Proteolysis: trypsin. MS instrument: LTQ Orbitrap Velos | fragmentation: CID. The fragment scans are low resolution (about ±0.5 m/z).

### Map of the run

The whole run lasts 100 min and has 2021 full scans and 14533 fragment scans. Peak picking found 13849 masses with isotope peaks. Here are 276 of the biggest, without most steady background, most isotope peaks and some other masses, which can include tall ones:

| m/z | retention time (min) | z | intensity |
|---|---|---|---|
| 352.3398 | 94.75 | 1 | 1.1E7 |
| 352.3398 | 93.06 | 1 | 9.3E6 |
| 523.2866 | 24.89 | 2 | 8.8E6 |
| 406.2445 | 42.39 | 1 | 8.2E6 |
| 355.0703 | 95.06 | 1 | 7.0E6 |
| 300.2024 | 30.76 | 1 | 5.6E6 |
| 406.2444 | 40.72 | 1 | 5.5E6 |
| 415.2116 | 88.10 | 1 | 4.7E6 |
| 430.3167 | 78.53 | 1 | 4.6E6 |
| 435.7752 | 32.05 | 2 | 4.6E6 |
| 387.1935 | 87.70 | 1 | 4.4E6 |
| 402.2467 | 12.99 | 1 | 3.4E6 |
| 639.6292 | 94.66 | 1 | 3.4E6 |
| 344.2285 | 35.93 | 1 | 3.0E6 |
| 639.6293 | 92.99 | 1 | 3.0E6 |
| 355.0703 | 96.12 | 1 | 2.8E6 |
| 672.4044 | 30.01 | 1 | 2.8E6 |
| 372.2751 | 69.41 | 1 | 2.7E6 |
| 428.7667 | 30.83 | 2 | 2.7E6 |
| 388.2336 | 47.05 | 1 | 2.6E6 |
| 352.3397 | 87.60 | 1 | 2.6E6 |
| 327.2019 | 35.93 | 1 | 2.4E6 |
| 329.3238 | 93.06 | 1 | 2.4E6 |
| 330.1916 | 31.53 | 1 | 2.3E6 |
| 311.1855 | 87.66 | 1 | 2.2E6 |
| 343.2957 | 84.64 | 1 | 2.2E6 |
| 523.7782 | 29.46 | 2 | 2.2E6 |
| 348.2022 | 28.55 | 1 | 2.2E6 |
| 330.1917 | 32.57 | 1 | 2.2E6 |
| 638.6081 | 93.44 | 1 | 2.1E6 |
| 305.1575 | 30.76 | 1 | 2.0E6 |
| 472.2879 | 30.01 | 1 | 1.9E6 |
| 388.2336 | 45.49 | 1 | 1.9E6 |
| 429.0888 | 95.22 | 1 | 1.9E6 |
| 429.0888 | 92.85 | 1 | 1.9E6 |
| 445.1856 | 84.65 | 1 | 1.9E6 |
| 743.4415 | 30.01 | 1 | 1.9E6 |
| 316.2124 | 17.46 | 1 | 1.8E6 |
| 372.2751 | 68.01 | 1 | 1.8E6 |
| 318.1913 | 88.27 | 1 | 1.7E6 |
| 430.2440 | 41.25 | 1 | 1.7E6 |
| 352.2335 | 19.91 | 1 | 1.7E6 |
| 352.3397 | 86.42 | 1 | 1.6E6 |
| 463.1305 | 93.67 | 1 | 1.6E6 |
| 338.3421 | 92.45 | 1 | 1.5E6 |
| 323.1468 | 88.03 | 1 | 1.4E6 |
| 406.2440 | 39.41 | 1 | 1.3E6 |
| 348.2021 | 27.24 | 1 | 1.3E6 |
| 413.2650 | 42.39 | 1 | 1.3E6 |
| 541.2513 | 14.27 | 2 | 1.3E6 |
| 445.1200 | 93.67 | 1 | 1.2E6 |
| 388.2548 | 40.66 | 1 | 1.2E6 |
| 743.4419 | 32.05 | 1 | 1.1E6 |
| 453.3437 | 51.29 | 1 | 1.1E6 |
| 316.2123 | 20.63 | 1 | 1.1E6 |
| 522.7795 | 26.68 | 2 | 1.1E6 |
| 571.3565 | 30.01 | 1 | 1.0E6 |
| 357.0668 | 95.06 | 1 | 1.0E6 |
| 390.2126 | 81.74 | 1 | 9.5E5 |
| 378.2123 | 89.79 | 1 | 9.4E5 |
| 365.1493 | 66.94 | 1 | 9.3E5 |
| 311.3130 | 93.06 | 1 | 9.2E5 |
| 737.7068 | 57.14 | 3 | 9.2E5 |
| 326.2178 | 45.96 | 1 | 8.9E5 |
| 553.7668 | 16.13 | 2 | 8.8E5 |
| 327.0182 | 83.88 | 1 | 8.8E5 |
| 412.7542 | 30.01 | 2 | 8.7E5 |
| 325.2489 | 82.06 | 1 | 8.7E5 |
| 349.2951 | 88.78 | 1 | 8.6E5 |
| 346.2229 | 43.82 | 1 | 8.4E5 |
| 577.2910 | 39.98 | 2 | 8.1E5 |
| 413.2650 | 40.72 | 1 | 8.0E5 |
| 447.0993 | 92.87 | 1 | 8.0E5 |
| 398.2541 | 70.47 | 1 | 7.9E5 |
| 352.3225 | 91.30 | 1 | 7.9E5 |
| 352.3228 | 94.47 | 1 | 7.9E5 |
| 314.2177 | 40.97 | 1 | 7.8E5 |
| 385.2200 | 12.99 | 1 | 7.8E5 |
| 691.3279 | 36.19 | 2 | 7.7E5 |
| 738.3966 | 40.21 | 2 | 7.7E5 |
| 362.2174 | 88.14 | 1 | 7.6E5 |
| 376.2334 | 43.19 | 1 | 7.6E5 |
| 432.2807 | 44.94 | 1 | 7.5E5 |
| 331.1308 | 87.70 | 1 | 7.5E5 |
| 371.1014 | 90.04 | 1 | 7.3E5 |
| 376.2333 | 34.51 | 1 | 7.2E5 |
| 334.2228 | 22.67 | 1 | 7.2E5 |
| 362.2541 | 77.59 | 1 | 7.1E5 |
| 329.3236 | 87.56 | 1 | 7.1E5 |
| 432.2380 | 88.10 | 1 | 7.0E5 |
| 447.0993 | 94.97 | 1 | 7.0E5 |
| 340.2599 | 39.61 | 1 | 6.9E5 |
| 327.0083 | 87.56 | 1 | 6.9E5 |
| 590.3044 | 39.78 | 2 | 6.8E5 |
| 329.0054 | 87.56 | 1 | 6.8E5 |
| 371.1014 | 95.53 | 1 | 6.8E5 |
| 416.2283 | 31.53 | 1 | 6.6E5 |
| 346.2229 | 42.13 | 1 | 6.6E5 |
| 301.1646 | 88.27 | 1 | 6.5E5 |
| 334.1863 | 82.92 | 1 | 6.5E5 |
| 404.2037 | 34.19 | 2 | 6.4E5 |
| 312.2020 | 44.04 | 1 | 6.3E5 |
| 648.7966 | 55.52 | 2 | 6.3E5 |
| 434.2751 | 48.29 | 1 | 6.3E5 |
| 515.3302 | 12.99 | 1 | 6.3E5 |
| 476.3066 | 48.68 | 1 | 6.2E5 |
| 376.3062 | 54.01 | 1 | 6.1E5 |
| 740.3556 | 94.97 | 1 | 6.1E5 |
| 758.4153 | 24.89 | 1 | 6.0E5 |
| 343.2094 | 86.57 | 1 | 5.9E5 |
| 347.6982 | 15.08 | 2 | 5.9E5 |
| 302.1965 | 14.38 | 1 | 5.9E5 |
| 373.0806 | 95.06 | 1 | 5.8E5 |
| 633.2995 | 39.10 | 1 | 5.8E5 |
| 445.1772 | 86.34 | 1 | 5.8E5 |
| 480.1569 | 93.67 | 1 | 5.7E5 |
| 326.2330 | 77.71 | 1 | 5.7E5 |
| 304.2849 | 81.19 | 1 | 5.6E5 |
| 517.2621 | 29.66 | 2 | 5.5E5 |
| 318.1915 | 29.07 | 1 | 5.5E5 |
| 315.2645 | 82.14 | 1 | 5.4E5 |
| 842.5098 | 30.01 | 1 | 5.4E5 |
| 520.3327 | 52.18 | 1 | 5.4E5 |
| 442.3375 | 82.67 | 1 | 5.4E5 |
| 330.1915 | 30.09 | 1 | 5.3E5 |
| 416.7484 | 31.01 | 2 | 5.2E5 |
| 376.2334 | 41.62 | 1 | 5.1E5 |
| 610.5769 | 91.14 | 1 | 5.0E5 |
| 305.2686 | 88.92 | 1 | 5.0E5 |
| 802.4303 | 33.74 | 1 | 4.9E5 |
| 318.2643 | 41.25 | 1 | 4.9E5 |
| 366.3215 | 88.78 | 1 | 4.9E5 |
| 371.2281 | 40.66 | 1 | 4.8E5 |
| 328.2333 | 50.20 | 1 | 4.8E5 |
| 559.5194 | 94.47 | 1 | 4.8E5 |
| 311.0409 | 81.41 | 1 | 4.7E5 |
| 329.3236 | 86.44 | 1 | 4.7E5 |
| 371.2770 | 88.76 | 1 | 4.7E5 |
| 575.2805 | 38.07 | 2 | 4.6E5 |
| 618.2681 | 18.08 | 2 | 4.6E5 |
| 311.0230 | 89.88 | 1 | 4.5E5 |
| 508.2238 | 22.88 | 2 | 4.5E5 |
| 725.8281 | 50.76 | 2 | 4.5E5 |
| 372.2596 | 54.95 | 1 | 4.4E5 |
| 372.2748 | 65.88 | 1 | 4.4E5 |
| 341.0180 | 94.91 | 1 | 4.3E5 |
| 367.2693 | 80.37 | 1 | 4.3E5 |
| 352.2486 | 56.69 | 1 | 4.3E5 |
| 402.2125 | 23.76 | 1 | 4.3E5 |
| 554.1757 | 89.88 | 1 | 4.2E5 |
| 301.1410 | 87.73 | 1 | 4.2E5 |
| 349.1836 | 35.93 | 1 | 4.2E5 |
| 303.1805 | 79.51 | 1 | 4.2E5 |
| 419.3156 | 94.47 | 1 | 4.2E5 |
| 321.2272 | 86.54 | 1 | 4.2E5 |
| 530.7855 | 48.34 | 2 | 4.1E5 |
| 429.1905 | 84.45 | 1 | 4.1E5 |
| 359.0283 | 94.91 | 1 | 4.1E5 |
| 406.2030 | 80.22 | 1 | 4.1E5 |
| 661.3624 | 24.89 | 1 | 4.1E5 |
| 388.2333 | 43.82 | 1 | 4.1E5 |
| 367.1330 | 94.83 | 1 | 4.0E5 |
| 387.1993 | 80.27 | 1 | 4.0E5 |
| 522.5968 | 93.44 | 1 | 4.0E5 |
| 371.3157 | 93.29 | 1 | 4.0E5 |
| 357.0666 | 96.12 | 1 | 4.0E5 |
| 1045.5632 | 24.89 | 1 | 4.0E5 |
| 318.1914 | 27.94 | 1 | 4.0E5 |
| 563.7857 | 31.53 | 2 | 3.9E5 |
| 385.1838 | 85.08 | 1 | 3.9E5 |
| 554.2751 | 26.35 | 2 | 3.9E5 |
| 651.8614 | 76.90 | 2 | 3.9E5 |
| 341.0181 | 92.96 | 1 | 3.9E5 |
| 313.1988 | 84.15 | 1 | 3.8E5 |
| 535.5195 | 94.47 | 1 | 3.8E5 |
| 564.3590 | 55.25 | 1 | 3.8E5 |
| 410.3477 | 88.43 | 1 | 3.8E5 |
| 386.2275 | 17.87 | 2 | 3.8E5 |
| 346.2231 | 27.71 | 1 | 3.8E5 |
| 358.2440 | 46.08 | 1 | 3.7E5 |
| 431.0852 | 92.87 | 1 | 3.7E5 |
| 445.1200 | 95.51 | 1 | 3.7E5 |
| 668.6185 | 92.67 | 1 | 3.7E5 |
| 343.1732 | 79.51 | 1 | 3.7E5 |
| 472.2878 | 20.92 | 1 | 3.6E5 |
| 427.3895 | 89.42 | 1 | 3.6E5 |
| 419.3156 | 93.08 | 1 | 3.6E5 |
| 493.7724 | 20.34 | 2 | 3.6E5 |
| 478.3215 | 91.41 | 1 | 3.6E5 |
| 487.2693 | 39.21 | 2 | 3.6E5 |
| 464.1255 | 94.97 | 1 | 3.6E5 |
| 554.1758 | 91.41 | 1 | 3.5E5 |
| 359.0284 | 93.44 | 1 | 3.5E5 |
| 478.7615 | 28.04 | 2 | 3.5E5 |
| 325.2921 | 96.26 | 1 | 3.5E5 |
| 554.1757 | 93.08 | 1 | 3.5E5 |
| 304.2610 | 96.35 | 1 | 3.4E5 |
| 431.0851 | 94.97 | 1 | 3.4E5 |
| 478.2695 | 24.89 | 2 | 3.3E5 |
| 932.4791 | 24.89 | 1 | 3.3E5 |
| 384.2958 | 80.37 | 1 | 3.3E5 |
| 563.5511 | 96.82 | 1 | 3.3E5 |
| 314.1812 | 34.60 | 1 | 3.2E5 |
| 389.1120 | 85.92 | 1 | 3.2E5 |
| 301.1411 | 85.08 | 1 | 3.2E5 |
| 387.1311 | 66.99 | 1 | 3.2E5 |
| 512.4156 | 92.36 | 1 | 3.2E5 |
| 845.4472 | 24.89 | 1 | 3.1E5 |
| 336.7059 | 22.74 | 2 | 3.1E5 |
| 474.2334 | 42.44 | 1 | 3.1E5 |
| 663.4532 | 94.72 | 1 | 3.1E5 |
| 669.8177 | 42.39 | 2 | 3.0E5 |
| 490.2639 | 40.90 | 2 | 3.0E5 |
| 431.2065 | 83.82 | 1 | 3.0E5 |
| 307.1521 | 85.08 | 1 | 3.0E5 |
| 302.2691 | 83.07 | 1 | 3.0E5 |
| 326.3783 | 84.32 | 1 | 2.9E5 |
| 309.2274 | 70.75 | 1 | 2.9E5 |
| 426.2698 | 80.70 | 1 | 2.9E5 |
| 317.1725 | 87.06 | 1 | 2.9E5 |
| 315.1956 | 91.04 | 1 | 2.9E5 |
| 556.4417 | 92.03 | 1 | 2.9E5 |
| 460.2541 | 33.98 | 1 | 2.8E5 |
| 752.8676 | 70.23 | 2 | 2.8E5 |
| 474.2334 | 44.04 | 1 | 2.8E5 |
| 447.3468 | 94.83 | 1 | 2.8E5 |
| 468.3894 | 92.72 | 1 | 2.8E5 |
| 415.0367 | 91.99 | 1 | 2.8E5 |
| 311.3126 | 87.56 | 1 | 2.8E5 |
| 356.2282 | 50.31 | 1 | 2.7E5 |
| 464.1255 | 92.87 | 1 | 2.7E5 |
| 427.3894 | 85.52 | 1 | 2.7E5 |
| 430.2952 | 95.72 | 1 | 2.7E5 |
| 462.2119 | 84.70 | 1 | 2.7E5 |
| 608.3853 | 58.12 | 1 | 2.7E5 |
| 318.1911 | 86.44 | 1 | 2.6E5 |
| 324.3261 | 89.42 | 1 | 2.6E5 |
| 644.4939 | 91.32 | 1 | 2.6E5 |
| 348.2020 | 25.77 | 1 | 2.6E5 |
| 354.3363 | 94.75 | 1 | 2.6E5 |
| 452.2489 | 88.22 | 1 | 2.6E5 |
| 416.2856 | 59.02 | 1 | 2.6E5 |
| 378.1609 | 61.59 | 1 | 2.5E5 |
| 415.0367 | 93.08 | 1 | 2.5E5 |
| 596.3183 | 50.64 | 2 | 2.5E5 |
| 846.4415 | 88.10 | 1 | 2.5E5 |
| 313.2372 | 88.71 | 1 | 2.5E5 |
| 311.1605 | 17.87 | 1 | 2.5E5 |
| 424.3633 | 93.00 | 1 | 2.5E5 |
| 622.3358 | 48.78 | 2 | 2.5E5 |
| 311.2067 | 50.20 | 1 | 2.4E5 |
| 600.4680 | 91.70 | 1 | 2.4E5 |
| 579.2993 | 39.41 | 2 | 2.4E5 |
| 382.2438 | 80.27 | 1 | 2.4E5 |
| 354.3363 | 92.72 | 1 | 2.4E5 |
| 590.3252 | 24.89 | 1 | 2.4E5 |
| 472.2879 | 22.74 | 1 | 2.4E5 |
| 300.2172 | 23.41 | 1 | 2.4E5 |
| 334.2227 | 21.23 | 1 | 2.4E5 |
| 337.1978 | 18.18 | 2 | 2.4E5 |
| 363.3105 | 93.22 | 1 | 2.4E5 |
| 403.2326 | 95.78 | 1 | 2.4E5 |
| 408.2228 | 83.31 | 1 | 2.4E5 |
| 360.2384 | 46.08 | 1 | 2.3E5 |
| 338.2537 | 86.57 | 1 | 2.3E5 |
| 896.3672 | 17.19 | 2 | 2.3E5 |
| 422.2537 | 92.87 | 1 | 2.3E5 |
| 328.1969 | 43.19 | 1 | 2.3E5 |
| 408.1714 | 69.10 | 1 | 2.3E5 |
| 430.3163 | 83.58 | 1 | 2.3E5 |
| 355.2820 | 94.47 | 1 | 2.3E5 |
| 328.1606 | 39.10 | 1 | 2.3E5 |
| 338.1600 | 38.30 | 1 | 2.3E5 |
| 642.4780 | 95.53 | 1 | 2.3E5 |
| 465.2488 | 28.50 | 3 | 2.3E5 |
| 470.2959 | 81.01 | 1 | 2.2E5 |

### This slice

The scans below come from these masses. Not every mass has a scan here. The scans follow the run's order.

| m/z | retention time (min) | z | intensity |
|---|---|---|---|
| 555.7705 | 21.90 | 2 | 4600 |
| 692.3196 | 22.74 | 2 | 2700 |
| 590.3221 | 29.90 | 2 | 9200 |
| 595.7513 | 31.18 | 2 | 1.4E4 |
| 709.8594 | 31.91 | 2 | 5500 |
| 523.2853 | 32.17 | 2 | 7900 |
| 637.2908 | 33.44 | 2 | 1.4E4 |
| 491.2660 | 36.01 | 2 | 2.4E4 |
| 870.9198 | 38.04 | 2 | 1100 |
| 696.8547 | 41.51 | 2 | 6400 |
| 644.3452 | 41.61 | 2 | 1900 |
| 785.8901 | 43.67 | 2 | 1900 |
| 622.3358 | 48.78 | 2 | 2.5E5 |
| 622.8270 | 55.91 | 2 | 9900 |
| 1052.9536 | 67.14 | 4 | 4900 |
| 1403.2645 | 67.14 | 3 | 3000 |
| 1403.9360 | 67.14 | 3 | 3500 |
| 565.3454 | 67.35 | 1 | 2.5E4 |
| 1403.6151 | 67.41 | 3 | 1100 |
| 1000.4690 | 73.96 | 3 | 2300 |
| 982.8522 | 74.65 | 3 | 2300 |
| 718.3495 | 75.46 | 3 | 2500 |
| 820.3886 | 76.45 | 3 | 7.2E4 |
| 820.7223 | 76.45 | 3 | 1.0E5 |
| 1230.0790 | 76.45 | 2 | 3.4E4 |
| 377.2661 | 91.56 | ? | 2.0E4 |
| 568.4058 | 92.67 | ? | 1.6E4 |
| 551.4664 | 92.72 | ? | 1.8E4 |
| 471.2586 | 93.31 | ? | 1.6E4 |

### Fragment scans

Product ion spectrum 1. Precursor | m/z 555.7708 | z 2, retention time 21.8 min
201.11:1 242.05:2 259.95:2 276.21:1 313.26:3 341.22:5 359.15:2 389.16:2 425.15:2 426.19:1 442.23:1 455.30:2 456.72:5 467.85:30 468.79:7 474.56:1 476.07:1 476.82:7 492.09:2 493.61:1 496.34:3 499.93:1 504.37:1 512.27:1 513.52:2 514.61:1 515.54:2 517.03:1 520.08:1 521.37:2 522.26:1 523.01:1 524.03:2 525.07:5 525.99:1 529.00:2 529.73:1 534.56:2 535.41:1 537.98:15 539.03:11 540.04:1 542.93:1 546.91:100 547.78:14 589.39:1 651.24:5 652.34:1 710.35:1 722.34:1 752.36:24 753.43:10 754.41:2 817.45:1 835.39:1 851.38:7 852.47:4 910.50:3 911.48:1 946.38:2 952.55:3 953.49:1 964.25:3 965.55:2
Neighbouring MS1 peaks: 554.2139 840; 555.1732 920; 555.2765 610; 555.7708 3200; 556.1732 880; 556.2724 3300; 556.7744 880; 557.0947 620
Ranking:
1. TGTVTM[+15.9949]DIEK (prob. 99%)
Peak identities:
651.24 → y5
752.36 → y6
851.38 → y7
952.55 → y8
476.82 → y8^2
964.25 → b9
467.85 → y8-H2O^2
496.34 → y9-H2O^2
242.05 → b3-H2O
341.22 → b4-H2O
546.91 → precursor-H2O^2
652.34 → y5 isotope
753.43 → y6 isotope
852.47 → y7 isotope
953.49 → y8 isotope

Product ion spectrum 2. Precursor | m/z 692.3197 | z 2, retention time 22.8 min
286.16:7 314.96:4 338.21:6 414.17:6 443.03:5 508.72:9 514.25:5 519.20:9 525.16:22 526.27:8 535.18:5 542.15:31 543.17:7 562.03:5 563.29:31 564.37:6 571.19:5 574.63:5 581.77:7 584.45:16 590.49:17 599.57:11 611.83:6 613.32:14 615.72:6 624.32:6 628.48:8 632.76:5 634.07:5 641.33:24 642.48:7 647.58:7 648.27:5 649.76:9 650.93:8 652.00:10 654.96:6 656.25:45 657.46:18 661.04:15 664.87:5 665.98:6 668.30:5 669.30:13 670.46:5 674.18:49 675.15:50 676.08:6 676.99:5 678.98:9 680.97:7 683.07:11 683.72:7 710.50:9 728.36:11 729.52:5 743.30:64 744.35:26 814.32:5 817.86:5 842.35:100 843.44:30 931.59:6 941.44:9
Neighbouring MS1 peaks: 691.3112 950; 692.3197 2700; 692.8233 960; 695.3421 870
Ranking:
1. GEQQVVSGM[+15.9949]NYR (prob. 99%)
Peak identities:
338.21 → y2
656.25 → y5
743.30 → y6
842.35 → y7
941.44 → y8
599.57 → y10^2
542.15 → b5
641.33 → b6
728.36 → b7
525.16 → b5-NH3
624.32 → b6-NH3
514.25 → a5
613.32 → a6
526.27 → b5-NH3 isotope
543.17 → b5 isotope
642.48 → b6 isotope
729.52 → b7 isotope
744.35 → y6 isotope
843.44 → y7 isotope

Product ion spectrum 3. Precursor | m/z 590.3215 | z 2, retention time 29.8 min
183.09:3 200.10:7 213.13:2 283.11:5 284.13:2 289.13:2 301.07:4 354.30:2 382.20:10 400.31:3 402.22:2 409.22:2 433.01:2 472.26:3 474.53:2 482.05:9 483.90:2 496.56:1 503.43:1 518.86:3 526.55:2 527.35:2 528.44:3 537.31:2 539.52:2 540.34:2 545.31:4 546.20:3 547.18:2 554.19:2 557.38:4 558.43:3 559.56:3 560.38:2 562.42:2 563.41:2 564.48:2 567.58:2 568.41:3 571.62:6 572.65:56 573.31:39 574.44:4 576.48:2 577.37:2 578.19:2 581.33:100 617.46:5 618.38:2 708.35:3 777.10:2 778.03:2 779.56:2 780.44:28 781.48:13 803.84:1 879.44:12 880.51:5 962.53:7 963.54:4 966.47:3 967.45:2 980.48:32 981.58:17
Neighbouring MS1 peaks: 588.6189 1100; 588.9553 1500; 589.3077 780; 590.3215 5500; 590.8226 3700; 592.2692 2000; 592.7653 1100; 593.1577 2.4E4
Ranking:
1. AQTVYNTLAAK (prob. 99%)
Peak identities:
289.13 → y3
617.46 → y6
780.44 → y7
879.44 → y8
980.48 → y9
301.07 → b3
400.31 → b4
482.05 → y9-H2O^2
183.09 → b2-NH3
283.11 → b3-H2O
382.20 → b4-H2O
545.31 → b5-H2O
581.33 → precursor-H2O^2
618.38 → y6 isotope
781.48 → y7 isotope
880.51 → y8 isotope
981.58 → y9 isotope

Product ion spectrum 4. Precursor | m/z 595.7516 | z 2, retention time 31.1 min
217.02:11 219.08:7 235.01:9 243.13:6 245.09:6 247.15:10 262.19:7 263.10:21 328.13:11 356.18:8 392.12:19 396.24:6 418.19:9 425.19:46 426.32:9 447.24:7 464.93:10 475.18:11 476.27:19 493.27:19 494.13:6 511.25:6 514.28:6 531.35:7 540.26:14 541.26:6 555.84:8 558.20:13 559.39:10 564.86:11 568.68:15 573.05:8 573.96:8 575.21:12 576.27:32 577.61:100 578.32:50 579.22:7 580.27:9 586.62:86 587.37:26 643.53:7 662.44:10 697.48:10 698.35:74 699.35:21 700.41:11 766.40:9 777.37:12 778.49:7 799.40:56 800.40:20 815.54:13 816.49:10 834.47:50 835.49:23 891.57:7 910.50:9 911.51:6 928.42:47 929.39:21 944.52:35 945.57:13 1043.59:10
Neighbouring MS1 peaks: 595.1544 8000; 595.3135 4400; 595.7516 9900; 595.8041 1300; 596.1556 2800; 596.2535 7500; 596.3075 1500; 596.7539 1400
Ranking:
1. FDETTGDYSR (prob. 99%)
Peak identities:
262.19 → y2
425.19 → y3
540.26 → y4
698.35 → y6
799.40 → y7
928.42 → y8
464.93 → y8^2
1043.59 → y9
263.10 → b2
392.12 → b3
493.27 → b4
766.40 → b7
580.27 → y5-NH3
475.18 → b4-H2O
576.27 → b5-H2O
586.62 → precursor-H2O^2
426.32 → y3 isotope
494.13 → b4 isotope
541.26 → y4 isotope
699.35 → y6 isotope
800.40 → y7 isotope

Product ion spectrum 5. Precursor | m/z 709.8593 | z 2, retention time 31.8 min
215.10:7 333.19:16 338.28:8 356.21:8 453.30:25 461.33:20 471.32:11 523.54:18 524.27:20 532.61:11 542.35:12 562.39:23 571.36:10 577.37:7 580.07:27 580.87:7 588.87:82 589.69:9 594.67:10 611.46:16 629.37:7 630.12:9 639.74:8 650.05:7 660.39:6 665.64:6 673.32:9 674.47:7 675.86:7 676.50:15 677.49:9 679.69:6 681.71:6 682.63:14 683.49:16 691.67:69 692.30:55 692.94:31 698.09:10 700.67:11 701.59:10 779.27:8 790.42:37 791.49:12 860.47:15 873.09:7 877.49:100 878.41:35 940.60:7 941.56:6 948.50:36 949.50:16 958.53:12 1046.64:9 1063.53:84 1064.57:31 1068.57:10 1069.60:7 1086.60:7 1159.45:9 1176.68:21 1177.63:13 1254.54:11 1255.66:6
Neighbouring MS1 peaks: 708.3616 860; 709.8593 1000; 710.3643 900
Ranking:
1. EIIDASNNTGASVK (prob. 99%)
Peak identities:
333.19 → y3
461.33 → y5
562.39 → y6
676.50 → y7
790.42 → y8
877.49 → y9
948.50 → y10
1063.53 → y11
1176.68 → y12
588.87 → y12^2
356.21 → b3
471.32 → b4
542.35 → b5
629.37 → b6
958.53 → b9
1086.60 → b11
860.47 → y9-NH3
338.28 → b3-H2O
453.30 → b4-H2O
524.27 → b5-H2O
611.46 → b6-H2O
940.60 → b9-H2O
1068.57 → b11-H2O
215.10 → a2
791.49 → y8 isotope
878.41 → y9 isotope
949.50 → y10 isotope
1064.57 → y11 isotope
1177.63 → y12 isotope

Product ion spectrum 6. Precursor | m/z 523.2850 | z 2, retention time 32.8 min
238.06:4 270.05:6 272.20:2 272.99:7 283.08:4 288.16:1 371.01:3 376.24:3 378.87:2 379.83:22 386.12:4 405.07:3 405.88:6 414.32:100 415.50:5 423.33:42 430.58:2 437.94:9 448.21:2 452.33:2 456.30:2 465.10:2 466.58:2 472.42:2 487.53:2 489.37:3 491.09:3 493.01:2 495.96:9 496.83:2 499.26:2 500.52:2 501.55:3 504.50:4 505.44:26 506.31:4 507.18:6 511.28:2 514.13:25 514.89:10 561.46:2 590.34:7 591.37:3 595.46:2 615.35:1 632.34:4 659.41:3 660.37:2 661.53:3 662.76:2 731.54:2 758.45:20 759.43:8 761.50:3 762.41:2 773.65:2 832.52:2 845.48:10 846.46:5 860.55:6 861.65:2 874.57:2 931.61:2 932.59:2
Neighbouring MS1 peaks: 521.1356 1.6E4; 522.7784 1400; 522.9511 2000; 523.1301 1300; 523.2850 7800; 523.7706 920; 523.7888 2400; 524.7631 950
Ranking: no confident match

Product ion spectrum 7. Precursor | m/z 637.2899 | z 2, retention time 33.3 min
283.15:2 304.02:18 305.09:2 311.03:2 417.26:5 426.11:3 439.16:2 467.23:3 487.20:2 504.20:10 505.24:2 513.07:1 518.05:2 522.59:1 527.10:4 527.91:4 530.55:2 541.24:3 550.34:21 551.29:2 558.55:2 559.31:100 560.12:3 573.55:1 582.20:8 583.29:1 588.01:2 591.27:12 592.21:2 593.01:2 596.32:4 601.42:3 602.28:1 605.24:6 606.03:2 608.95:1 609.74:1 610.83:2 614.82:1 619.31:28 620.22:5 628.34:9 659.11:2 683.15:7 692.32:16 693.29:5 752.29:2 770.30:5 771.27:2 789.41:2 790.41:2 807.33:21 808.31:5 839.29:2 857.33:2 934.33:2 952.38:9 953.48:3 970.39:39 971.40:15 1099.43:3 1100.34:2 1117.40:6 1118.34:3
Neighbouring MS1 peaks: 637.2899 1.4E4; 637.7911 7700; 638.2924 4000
Ranking:
1. GVM[+15.9949]YDTSSIER (prob. 99%)
Peak identities:
417.26 → y3
504.20 → y4
591.27 → y5
692.32 → y6
807.33 → y7
970.39 → y8
1117.40 → y9
559.31 → y9^2
467.23 → b4
582.20 → b5
683.15 → b6
770.30 → b7
857.33 → b8
789.41 → y7-H2O
550.34 → y9-H2O^2
439.16 → a4
304.02 → y2 or b3
952.38 → b9-H2O or y8-H2O
628.34 → precursor-H2O^2
505.24 → y4 isotope
583.29 → b5 isotope
592.21 → y5 isotope
693.29 → y6 isotope
771.27 → b7 isotope
808.31 → y7 isotope
971.40 → y8 isotope
1118.34 → y9 isotope

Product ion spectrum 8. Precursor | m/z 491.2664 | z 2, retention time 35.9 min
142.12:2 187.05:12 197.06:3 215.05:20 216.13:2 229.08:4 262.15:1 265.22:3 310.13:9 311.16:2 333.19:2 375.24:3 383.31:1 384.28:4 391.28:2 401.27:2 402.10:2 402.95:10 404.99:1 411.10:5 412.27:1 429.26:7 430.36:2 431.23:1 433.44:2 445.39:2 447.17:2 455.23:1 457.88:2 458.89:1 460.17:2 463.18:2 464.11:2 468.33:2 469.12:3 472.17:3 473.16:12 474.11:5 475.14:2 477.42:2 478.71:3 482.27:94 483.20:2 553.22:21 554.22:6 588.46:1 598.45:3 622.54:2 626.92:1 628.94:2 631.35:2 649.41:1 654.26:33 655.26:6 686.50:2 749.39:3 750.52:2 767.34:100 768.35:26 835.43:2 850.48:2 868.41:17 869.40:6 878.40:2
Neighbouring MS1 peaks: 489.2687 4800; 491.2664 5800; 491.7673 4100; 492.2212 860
Ranking:
1. ITLTGYADK (prob. 99%)
Peak identities:
333.19 → y3
553.22 → y5
654.26 → y6
767.34 → y7
384.28 → y7^2
868.41 → y8
215.05 → b2
429.26 → b4
835.43 → b8
749.39 → y7-H2O
197.06 → b2-H2O
310.13 → b3-H2O
631.35 → b6-H2O
187.05 → a2
401.27 → a4
482.27 → precursor-H2O^2
430.36 → b4 isotope
554.22 → y5 isotope
655.26 → y6 isotope
750.52 → y7-H2O isotope
768.35 → y7 isotope
869.40 → y8 isotope

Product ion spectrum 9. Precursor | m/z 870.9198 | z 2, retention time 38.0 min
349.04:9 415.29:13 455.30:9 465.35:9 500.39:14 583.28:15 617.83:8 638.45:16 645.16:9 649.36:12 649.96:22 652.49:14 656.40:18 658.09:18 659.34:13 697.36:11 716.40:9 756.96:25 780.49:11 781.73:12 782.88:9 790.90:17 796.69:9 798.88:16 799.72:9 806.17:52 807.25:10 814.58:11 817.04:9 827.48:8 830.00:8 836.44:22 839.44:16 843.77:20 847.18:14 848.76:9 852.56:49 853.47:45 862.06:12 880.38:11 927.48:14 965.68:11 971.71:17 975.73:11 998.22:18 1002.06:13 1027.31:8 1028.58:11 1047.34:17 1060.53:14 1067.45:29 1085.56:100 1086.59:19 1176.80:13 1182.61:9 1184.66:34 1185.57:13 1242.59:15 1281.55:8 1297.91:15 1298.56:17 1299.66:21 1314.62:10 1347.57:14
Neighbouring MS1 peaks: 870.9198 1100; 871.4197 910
Ranking:
1. LDTLNVGTM[+15.9949]SQTDTTK (prob. 99%)
Peak identities:
780.49 → y7
927.48 → y8
1028.58 → y9
1085.56 → y10
1184.66 → y11
1298.56 → y12
649.96 → y12^2
756.96 → y14^2
656.40 → b6
1176.80 → b11
638.45 → b6-H2O
415.29 → a4
814.58 → b8 or y15^2
862.06 → precursor-H2O^2
1086.59 → y10 isotope
1185.57 → y11 isotope

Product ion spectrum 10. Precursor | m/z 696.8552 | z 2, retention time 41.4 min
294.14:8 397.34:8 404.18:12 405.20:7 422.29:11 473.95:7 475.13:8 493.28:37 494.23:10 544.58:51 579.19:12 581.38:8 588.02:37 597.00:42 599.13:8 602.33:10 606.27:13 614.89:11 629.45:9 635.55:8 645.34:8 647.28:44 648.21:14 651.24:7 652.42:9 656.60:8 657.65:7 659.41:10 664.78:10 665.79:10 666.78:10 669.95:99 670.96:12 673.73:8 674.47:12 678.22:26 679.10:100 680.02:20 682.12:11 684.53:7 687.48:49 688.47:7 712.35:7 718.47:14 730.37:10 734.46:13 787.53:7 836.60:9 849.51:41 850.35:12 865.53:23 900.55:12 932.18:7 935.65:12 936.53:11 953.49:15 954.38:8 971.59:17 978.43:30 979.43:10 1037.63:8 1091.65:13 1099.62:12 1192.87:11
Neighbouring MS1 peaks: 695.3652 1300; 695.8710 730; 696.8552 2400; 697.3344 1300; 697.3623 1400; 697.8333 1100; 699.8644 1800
Ranking:
1. VTTLEDQLAQM[+15.9949]K (prob. 99%)
Peak identities:
294.14 → y2
422.29 → y3
493.28 → y4
606.27 → y5
734.46 → y6
849.51 → y7
978.43 → y8
1091.65 → y9
597.00 → y10^2
647.28 → y11^2
659.41 → b6
787.53 → b7
900.55 → b8
971.59 → b9
1099.62 → b10
404.18 → y3-H2O
588.02 → y10-H2O^2
397.34 → b4-H2O
953.49 → b9-H2O
687.48 → precursor-H2O^2
494.23 → y4 isotope
850.35 → y7 isotope
954.38 → b9-H2O isotope
979.43 → y8 isotope

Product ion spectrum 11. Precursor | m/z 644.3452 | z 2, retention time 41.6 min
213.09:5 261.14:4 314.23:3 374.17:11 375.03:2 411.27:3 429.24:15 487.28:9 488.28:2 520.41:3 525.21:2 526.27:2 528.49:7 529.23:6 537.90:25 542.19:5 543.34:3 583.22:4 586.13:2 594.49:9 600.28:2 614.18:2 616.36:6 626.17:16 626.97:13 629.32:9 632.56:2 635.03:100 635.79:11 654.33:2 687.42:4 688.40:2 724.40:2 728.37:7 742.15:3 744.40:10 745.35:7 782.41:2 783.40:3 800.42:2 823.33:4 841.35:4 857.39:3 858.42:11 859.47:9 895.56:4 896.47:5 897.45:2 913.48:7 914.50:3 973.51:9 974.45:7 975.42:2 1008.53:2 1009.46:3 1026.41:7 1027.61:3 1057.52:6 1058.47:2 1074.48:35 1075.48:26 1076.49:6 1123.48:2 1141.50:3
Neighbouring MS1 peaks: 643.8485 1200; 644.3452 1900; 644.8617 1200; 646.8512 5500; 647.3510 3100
Ranking:
1. VLTDNGAEILNK via the M+1 peak (prob. 60%)
2. VLTDNGAEILN[+0.9840]K (prob. 25%)
Peak identities for the first candidate:
261.14 → y2
374.17 → y3
487.28 → y4
616.36 → y5
687.42 → y6
744.40 → y7
858.42 → y8
973.51 → y9
1074.48 → y10
537.90 → y10^2
594.49 → y11^2
213.09 → b2
314.23 → b3
429.24 → b4
600.28 → b6
800.42 → b8
913.48 → b9
1026.41 → b10
841.35 → y8-NH3
1057.52 → y10-NH3
411.27 → b4-H2O
525.21 → b5-H2O
526.27 → b5-NH3
583.22 → b6-NH3
654.33 → b7-NH3
782.41 → b8-H2O
783.40 → b8-NH3
895.56 → b9-H2O
896.47 → b9-NH3
1008.53 → b10-H2O
1009.46 → b10-NH3
1123.48 → b11-NH3
635.03 → precursor-H2O^2
375.03 → y3 isotope
488.28 → y4 isotope
688.40 → y6 isotope
897.45 → b9-NH3 isotope
914.50 → b9 isotope
974.45 → y9 isotope
1027.61 → b10 isotope
1058.47 → y10-NH3 isotope
1075.48 → y10 isotope

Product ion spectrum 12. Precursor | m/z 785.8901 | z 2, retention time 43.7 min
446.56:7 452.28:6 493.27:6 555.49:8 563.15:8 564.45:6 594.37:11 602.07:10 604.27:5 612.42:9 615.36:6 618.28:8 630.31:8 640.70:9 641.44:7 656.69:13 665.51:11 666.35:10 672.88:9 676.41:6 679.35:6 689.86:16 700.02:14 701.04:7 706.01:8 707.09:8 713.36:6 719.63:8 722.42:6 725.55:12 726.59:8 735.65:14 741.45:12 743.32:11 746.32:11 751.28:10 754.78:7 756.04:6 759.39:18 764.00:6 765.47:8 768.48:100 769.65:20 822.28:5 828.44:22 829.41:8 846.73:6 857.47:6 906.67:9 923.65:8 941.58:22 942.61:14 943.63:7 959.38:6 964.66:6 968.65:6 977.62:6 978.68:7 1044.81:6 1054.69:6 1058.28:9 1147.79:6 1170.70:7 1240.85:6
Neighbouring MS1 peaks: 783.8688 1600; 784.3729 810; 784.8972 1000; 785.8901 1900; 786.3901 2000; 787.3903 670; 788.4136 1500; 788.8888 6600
Ranking:
1. VGSSADILYATSGSSR (prob. 90%)
Peak identities:
493.27 → y5
594.37 → y6
665.51 → y7
828.44 → y8
941.58 → y9
1054.69 → y10
1240.85 → y12
630.31 → b7
743.32 → b8
906.67 → b9
977.62 → b10
923.65 → y9-H2O
612.42 → b7-H2O
725.55 → b8-H2O
1147.79 → b12-H2O
829.41 → y8 isotope
942.61 → y9 isotope

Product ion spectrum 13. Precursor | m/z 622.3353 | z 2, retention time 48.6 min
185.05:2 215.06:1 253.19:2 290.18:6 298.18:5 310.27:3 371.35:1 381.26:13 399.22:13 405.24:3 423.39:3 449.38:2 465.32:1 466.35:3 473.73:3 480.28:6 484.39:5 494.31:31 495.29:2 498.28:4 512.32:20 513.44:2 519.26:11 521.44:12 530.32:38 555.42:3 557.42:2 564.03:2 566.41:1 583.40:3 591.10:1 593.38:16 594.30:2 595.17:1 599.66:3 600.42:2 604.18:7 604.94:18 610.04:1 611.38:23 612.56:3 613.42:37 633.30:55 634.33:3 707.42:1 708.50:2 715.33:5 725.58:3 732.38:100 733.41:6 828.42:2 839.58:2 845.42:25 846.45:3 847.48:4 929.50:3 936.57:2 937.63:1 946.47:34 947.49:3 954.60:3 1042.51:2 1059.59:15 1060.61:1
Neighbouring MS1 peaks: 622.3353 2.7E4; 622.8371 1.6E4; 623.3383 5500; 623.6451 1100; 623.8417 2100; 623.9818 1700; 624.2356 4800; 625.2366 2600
Ranking:
1. AILTLVNNDDR (prob. 99%)
Peak identities:
290.18 → y2
405.24 → y3
519.26 → y4
633.30 → y5
732.38 → y6
845.42 → y7
423.39 → y7^2
946.47 → y8
473.73 → y8^2
1059.59 → y9
530.32 → y9^2
298.18 → b3
399.22 → b4
512.32 → b5
611.38 → b6
725.58 → b7
954.60 → b9
715.33 → y6-NH3
929.50 → y8-NH3
521.44 → y9-H2O^2
381.26 → b4-H2O
494.31 → b5-H2O
593.38 → b6-H2O
707.42 → b7-H2O
708.50 → b7-NH3
936.57 → b9-H2O
484.39 → a5
583.40 → a6
613.42 → precursor-H2O^2
495.29 → b5-H2O isotope
513.44 → b5 isotope
594.30 → b6-H2O isotope
612.56 → b6 isotope
634.33 → y5 isotope
733.41 → y6 isotope
846.45 → y7 isotope
937.63 → b9-H2O isotope
947.49 → y8 isotope
1060.61 → y9 isotope

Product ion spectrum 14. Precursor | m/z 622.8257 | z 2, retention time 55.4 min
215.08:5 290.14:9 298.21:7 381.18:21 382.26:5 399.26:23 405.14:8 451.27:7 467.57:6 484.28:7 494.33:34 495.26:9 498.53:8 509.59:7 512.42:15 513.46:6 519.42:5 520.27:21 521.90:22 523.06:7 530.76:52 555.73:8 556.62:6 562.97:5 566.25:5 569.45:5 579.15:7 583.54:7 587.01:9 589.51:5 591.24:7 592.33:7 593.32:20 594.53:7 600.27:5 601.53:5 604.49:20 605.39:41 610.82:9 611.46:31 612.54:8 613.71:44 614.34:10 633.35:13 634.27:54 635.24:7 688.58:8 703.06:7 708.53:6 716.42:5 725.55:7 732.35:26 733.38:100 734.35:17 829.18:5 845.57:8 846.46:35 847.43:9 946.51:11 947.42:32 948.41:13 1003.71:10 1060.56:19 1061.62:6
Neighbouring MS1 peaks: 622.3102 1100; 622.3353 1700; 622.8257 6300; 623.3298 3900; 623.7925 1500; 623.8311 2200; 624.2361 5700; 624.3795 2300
Against scan 13, the neutral mass is about 0.98 Da heavier. Shared peaks include scan 13's b3, b4, b5, b6, b7, y2, y3 and y9^2.
Ranking:
1. AILTLVNN[+0.9840]DDR (prob. 90%)
2. AILTLVN[+0.9840]NDDR (prob. 5%)
Peak identities for the first candidate:
290.14 → y2
405.14 → y3
520.27 → y4
634.27 → y5
733.38 → y6
846.46 → y7
947.42 → y8
1060.56 → y9
530.76 → y9^2
298.21 → b3
399.26 → b4
512.42 → b5
611.46 → b6
725.55 → b7
716.42 → y6-NH3
521.90 → y9-H2O^2
381.18 → b4-H2O
494.33 → b5-H2O
708.53 → b7-NH3
583.54 → a6
613.71 → precursor-H2O^2
495.26 → b5-H2O isotope
513.46 → b5 isotope
612.54 → b6 isotope
635.24 → y5 isotope
734.35 → y6 isotope
847.43 → y7 isotope
948.41 → y8 isotope
1061.62 → y9 isotope

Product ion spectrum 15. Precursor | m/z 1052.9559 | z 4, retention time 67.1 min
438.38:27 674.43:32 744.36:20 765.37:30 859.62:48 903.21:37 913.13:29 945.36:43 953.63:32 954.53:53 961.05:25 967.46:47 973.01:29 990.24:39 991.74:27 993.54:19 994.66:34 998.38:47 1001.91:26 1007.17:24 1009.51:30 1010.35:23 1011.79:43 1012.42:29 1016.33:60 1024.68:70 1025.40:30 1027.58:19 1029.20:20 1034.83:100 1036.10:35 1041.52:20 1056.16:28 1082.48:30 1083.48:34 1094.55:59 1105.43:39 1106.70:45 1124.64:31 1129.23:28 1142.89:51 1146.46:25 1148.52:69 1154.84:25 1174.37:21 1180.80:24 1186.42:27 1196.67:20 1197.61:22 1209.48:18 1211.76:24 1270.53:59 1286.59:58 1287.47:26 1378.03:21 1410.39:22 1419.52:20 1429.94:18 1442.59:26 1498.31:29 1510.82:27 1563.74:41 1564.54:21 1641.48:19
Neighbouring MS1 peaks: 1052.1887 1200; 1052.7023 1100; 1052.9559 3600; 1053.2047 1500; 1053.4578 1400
Ranking:
1. ADYPEGDGNWANYNTFGSAEAATSDDYKNPGYYDIQAR via the M+2 peak (prob. 55%)
2. ADYPEGDGNWANYN[+0.9840]TFGSAEAATSDDYKNPGYYDIQAR via the M+1 peak (prob. 15%)
3. ADYPEGDGNWAN[+0.9840]YNTFGSAEAATSDDYKNPGYYDIQAR via the M+1 peak (prob. 10%)
4. ADYPEGDGNWANYNTFGSAEAATSDDYKN[+0.9840]PGYYDIQAR via the M+1 peak (prob. 5%)
Peak identities for the first candidate:
765.37 → y6
1082.48 → y9
859.62 → y14^2
953.63 → y16^2
1024.68 → y18^2
1124.64 → y20^2
1270.53 → y23^2
1378.03 → y25^2
1034.83 → y28^3
1286.59 → y35^3
1105.43 → b10
1016.33 → b19^2
1007.17 → b19-H2O^2
1196.67 → y10 or y22^2

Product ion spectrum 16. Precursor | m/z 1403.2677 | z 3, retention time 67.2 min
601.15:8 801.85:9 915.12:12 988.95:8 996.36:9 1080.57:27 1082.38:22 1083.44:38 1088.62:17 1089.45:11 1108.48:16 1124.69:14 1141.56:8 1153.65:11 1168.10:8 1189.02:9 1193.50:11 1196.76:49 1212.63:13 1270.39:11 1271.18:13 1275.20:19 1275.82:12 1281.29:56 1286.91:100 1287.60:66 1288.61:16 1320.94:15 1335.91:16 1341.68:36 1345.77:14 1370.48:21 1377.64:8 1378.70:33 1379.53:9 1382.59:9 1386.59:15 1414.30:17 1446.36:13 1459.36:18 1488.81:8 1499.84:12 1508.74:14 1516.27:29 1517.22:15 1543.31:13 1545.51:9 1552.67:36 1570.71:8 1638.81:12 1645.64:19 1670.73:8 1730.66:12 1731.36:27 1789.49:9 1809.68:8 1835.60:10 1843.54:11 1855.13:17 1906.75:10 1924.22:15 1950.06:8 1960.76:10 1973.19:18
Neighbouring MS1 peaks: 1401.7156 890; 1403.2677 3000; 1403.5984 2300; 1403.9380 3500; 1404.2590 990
Ranking:
1. ADYPEGDGNWANYNTFGSAEAATSDDYKNPGYYDIQAR via the M+1 peak (prob. 45%)
2. ADYPEGDGNWAN[+0.9840]YNTFGSAEAATSDDYKNPGYYDIQAR (prob. 10%)
3. ADYPEGDGN[+0.9840]WANYNTFGSAEAATSDDYKNPGYYDIQAR (prob. 10%)
4. ADYPEGDGNWANYNTFGSAEAATSDDYKNPGYYDIQ[+0.9840]AR (prob. 5%)
Peak identities for the first candidate:
1082.38 → y9
801.85 → y13^2
988.95 → y17^2
1124.69 → y20^2
1168.10 → y21^2
1270.39 → y23^2
1320.94 → y24^2
1377.64 → y25^2
1459.36 → y26^2
1516.27 → y27^2
1730.66 → y31^2
1286.91 → y35^3
1196.76 → y22^2 or y10

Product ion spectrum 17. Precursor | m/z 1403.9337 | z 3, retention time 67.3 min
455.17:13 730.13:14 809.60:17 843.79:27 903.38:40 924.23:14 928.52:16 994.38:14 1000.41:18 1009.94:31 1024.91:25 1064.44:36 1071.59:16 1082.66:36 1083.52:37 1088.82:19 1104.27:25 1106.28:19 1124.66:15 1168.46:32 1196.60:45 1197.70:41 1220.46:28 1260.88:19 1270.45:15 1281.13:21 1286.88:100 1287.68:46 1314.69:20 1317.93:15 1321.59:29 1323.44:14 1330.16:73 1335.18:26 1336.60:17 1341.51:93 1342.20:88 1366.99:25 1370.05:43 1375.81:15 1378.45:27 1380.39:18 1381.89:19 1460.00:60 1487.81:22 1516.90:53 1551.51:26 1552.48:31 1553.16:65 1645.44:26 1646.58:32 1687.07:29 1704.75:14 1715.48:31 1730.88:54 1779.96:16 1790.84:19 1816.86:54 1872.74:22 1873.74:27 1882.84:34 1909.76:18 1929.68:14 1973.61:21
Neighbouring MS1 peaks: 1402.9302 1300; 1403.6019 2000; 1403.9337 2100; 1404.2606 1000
Ranking:
1. ADYPEGDGNWANYNTFGSAEAATSDDYKN[+0.9840]PGYYDIQAR via the M+2 peak (prob. 80%)
2. ADYPEGDGNWANYNTFGSAEAATSDDYKNPGYYDIQ[+0.9840]AR via the M+2 peak (prob. 5%)
Peak identities for the first candidate:
928.52 → y7
1082.66 → y9
903.38 → y15^2
1024.91 → y18^2
1168.46 → y21^2
1270.45 → y23^2
1378.45 → y25^2
1460.00 → y26^2
1516.90 → y27^2
1552.48 → y28^2
1645.44 → y29^2
1730.88 → y31^2
1816.86 → y33^2
1929.68 → y35^2
1286.88 → y35^3
1341.51 → y36^3
1872.74 → b17
730.13 → b7-H2O
1071.59 → b20-H2O^2
1873.74 → b17 isotope

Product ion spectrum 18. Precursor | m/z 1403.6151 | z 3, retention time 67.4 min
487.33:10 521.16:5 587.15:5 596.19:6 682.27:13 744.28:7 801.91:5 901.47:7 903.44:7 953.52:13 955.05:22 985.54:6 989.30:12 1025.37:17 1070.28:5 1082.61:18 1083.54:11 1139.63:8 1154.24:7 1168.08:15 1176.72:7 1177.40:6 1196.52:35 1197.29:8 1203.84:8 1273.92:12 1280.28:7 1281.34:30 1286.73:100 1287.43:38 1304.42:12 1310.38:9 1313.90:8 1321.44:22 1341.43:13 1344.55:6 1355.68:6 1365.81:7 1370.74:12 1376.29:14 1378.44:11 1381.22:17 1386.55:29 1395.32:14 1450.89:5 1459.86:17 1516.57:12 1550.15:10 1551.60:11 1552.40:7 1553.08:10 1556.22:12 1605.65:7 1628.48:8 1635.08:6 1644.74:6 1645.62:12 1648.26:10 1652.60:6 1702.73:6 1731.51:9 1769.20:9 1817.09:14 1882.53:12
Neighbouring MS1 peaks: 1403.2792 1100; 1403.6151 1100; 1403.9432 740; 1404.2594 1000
Ranking:
1. ADYPEGDGNWANYNTFGSAEAATSDDYKNPGYYDIQAR via the M+2 peak (prob. 30%)
2. ADYPEGDGNWANYN[+0.9840]TFGSAEAATSDDYKNPGYYDIQAR via the M+1 peak (prob. 25%)
3. ADYPEGDGN[+0.9840]WANYNTFGSAEAATSDDYKNPGYYDIQAR via the M+1 peak (prob. 20%)
4. ADYPEGDGNWAN[+0.9840]YNTFGSAEAATSDDYKNPGYYDIQAR via the M+1 peak (prob. 10%)
Peak identities for the first candidate:
487.33 → y4
985.54 → y8
1082.61 → y9
1196.52 → y10
801.91 → y13^2
953.52 → y16^2
989.30 → y17^2
1168.08 → y21^2
1516.57 → y27^2
1551.60 → y28^2
1644.74 → y29^2
1286.73 → y35^3
901.47 → b9-H2O
1083.54 → y9 isotope

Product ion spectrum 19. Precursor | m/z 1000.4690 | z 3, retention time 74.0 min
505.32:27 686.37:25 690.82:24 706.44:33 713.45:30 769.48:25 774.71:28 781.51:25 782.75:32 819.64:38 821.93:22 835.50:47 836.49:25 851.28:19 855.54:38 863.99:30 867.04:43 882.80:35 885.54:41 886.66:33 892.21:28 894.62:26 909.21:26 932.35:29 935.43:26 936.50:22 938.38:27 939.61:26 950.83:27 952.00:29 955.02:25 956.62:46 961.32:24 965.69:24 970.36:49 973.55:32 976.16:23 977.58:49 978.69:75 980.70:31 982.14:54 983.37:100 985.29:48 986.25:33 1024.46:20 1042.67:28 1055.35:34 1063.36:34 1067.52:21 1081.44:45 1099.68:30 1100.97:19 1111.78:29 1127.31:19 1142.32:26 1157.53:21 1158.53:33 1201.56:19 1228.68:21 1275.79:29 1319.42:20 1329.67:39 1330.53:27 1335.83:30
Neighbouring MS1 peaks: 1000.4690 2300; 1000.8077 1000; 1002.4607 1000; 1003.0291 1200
Ranking: unidentified

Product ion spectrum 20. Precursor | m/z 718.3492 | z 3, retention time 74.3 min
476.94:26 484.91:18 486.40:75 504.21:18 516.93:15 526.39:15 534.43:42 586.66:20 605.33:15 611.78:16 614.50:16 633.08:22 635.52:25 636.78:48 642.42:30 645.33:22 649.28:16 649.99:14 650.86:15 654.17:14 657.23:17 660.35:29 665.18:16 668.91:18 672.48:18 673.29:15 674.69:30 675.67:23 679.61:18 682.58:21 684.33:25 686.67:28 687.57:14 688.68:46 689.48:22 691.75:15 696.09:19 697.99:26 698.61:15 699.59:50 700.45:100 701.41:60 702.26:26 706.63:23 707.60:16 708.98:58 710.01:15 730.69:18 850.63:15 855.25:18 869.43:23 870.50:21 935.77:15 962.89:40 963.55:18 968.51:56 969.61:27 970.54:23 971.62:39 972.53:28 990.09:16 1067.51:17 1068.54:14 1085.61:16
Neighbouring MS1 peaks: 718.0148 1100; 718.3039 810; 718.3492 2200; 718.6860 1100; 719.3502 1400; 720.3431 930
Ranking: no reliable match

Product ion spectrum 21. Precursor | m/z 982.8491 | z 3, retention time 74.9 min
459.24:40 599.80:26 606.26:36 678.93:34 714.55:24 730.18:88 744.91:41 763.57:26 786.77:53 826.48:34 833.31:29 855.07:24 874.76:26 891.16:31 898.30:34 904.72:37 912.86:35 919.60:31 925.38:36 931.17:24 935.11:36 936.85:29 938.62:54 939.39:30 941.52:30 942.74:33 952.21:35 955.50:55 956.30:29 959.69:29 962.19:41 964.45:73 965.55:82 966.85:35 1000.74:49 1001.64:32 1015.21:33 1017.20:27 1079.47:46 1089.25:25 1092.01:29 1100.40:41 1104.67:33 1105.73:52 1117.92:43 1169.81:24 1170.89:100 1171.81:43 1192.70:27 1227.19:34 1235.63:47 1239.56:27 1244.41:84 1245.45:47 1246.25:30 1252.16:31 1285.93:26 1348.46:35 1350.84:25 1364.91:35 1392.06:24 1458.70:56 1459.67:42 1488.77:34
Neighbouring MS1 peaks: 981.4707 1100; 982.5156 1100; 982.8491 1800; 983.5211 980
Ranking:
1. N[+0.9840]FLAGSKDNVISQIPSQVQELAFPGSAK (prob. 30%)
2. NFLAGSKDN[+0.9840]VISQIPSQVQELAFPGSAK (prob. 15%)
3. NFLAGSKDNVISQIPSQVQELAFPGSAK via the M+1 peak (prob. 15%)
4. NFLAGSKDNVISQ[+0.9840]IPSQVQELAFPGSAK (prob. 15%)
Peak identities for the first candidate:
459.24 → y5
606.26 → y6
919.60 → y9
1458.70 → y14
730.18 → y14^2
786.77 → y15^2
1285.93 → y25^2
1488.77 → b14
744.91 → b14^2
1079.47 → b20^2
1170.89 → b22^2
1244.41 → b23^2
1169.81 → y22-H2O^2
941.52 → b18-H2O^2 or y18-H2O^2
1392.06 → b27-H2O^2 or b27-NH3^2
1459.67 → y14 isotope

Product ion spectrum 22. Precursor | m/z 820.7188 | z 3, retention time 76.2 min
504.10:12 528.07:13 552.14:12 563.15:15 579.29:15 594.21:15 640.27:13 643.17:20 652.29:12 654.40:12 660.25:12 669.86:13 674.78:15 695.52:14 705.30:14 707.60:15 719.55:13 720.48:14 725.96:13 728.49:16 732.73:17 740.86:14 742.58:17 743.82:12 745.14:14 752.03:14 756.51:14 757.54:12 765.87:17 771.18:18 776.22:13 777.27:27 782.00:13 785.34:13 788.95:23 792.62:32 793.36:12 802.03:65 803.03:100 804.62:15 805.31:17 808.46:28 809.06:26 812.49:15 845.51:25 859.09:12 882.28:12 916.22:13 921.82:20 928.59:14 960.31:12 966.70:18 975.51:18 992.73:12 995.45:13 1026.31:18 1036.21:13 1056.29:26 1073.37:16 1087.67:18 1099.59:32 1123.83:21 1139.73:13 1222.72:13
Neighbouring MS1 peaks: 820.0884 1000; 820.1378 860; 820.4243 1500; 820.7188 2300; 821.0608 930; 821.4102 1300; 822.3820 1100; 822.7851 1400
Ranking: unknown

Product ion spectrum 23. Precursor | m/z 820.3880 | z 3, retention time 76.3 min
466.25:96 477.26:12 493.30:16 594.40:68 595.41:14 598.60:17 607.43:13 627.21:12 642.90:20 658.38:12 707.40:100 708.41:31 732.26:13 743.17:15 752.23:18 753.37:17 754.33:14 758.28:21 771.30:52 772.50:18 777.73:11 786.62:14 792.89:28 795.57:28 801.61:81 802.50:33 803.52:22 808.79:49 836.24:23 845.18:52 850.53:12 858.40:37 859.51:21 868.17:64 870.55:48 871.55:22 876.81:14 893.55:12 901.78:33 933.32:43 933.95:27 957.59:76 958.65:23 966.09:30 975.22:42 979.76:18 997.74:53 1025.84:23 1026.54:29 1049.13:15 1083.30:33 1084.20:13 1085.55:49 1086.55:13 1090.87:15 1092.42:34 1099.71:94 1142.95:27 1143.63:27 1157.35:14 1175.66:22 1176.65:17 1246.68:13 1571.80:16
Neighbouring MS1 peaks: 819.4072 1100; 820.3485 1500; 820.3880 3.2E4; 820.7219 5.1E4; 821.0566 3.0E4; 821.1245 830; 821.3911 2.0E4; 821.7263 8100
Ranking:
1. FESFFLSSTEAQQSYLQGFSR (prob. 99%)
Peak identities:
466.25 → y4
594.40 → y5
707.40 → y6
870.55 → y7
957.59 → y8
1085.55 → y9
607.43 → y10^2
642.90 → y11^2
758.28 → y13^2
801.61 → y14^2
845.18 → y15^2
901.78 → y16^2
975.22 → y17^2
1092.42 → y19^2
658.38 → b5
771.30 → b6
858.40 → b7
1175.66 → b10
1246.68 → b11
752.23 → b13^2
795.57 → b14^2
876.81 → b15^2
933.32 → b16^2
997.74 → b17^2
1099.71 → b19^2
1142.95 → b20^2
966.09 → y17-H2O^2
493.30 → b4-H2O
1571.80 → b14-H2O
786.62 → b14-H2O^2
868.17 → b15-H2O^2
595.41 → y5 isotope
708.41 → y6 isotope
859.51 → b7 isotope
871.55 → y7 isotope
958.65 → y8 isotope
1086.55 → y9 isotope
1176.65 → b10 isotope

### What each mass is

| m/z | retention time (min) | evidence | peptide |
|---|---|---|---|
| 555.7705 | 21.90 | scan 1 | TGTVTM[+15.9949]DIEK |
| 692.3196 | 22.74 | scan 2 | GEQQVVSGM[+15.9949]NYR |
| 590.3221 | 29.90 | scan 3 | AQTVYNTLAAK |
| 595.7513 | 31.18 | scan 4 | FDETTGDYSR |
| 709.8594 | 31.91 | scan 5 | EIIDASNNTGASVK |
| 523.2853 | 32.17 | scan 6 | unknown |
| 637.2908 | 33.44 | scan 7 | GVM[+15.9949]YDTSSIER |
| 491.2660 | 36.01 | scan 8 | ITLTGYADK |
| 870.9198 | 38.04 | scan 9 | LDTLNVGTM[+15.9949]SQTDTTK |
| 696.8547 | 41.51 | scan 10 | VTTLEDQLAQM[+15.9949]K |
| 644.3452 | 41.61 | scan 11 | VLTDNGAEILNK via the M+1 peak (uncertain) |
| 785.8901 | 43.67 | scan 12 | VGSSADILYATSGSSR |
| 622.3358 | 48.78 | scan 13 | AILTLVNNDDR |
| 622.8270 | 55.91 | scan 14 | AILTLVNN[+0.9840]DDR (site uncertain) |
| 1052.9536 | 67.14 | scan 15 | ADYPEGDGNWANYNTFGSAEAATSDDYKNPGYYDIQAR via the M+2 peak (uncertain) |
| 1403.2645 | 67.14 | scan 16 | ADYPEGDGNWANYNTFGSAEAATSDDYKNPGYYDIQAR via the M+1 peak (only a guess) |
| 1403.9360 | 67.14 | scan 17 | ADYPEGDGNWANYNTFGSAEAATSDDYKN[+0.9840]PGYYDIQAR via the M+2 peak (uncertain) |
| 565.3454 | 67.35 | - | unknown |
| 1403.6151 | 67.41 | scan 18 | ADYPEGDGNWANYNTFGSAEAATSDDYKNPGYYDIQAR via the M+2 peak (only a guess) |
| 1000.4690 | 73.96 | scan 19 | unknown |
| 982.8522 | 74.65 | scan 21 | N[+0.9840]FLAGSKDNVISQIPSQVQELAFPGSAK (only a guess) |
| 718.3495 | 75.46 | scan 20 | unknown |
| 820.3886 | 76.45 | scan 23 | FESFFLSSTEAQQSYLQGFSR |
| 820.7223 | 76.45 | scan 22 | unknown |
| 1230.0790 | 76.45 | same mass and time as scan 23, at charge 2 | FESFFLSSTEAQQSYLQGFSR |
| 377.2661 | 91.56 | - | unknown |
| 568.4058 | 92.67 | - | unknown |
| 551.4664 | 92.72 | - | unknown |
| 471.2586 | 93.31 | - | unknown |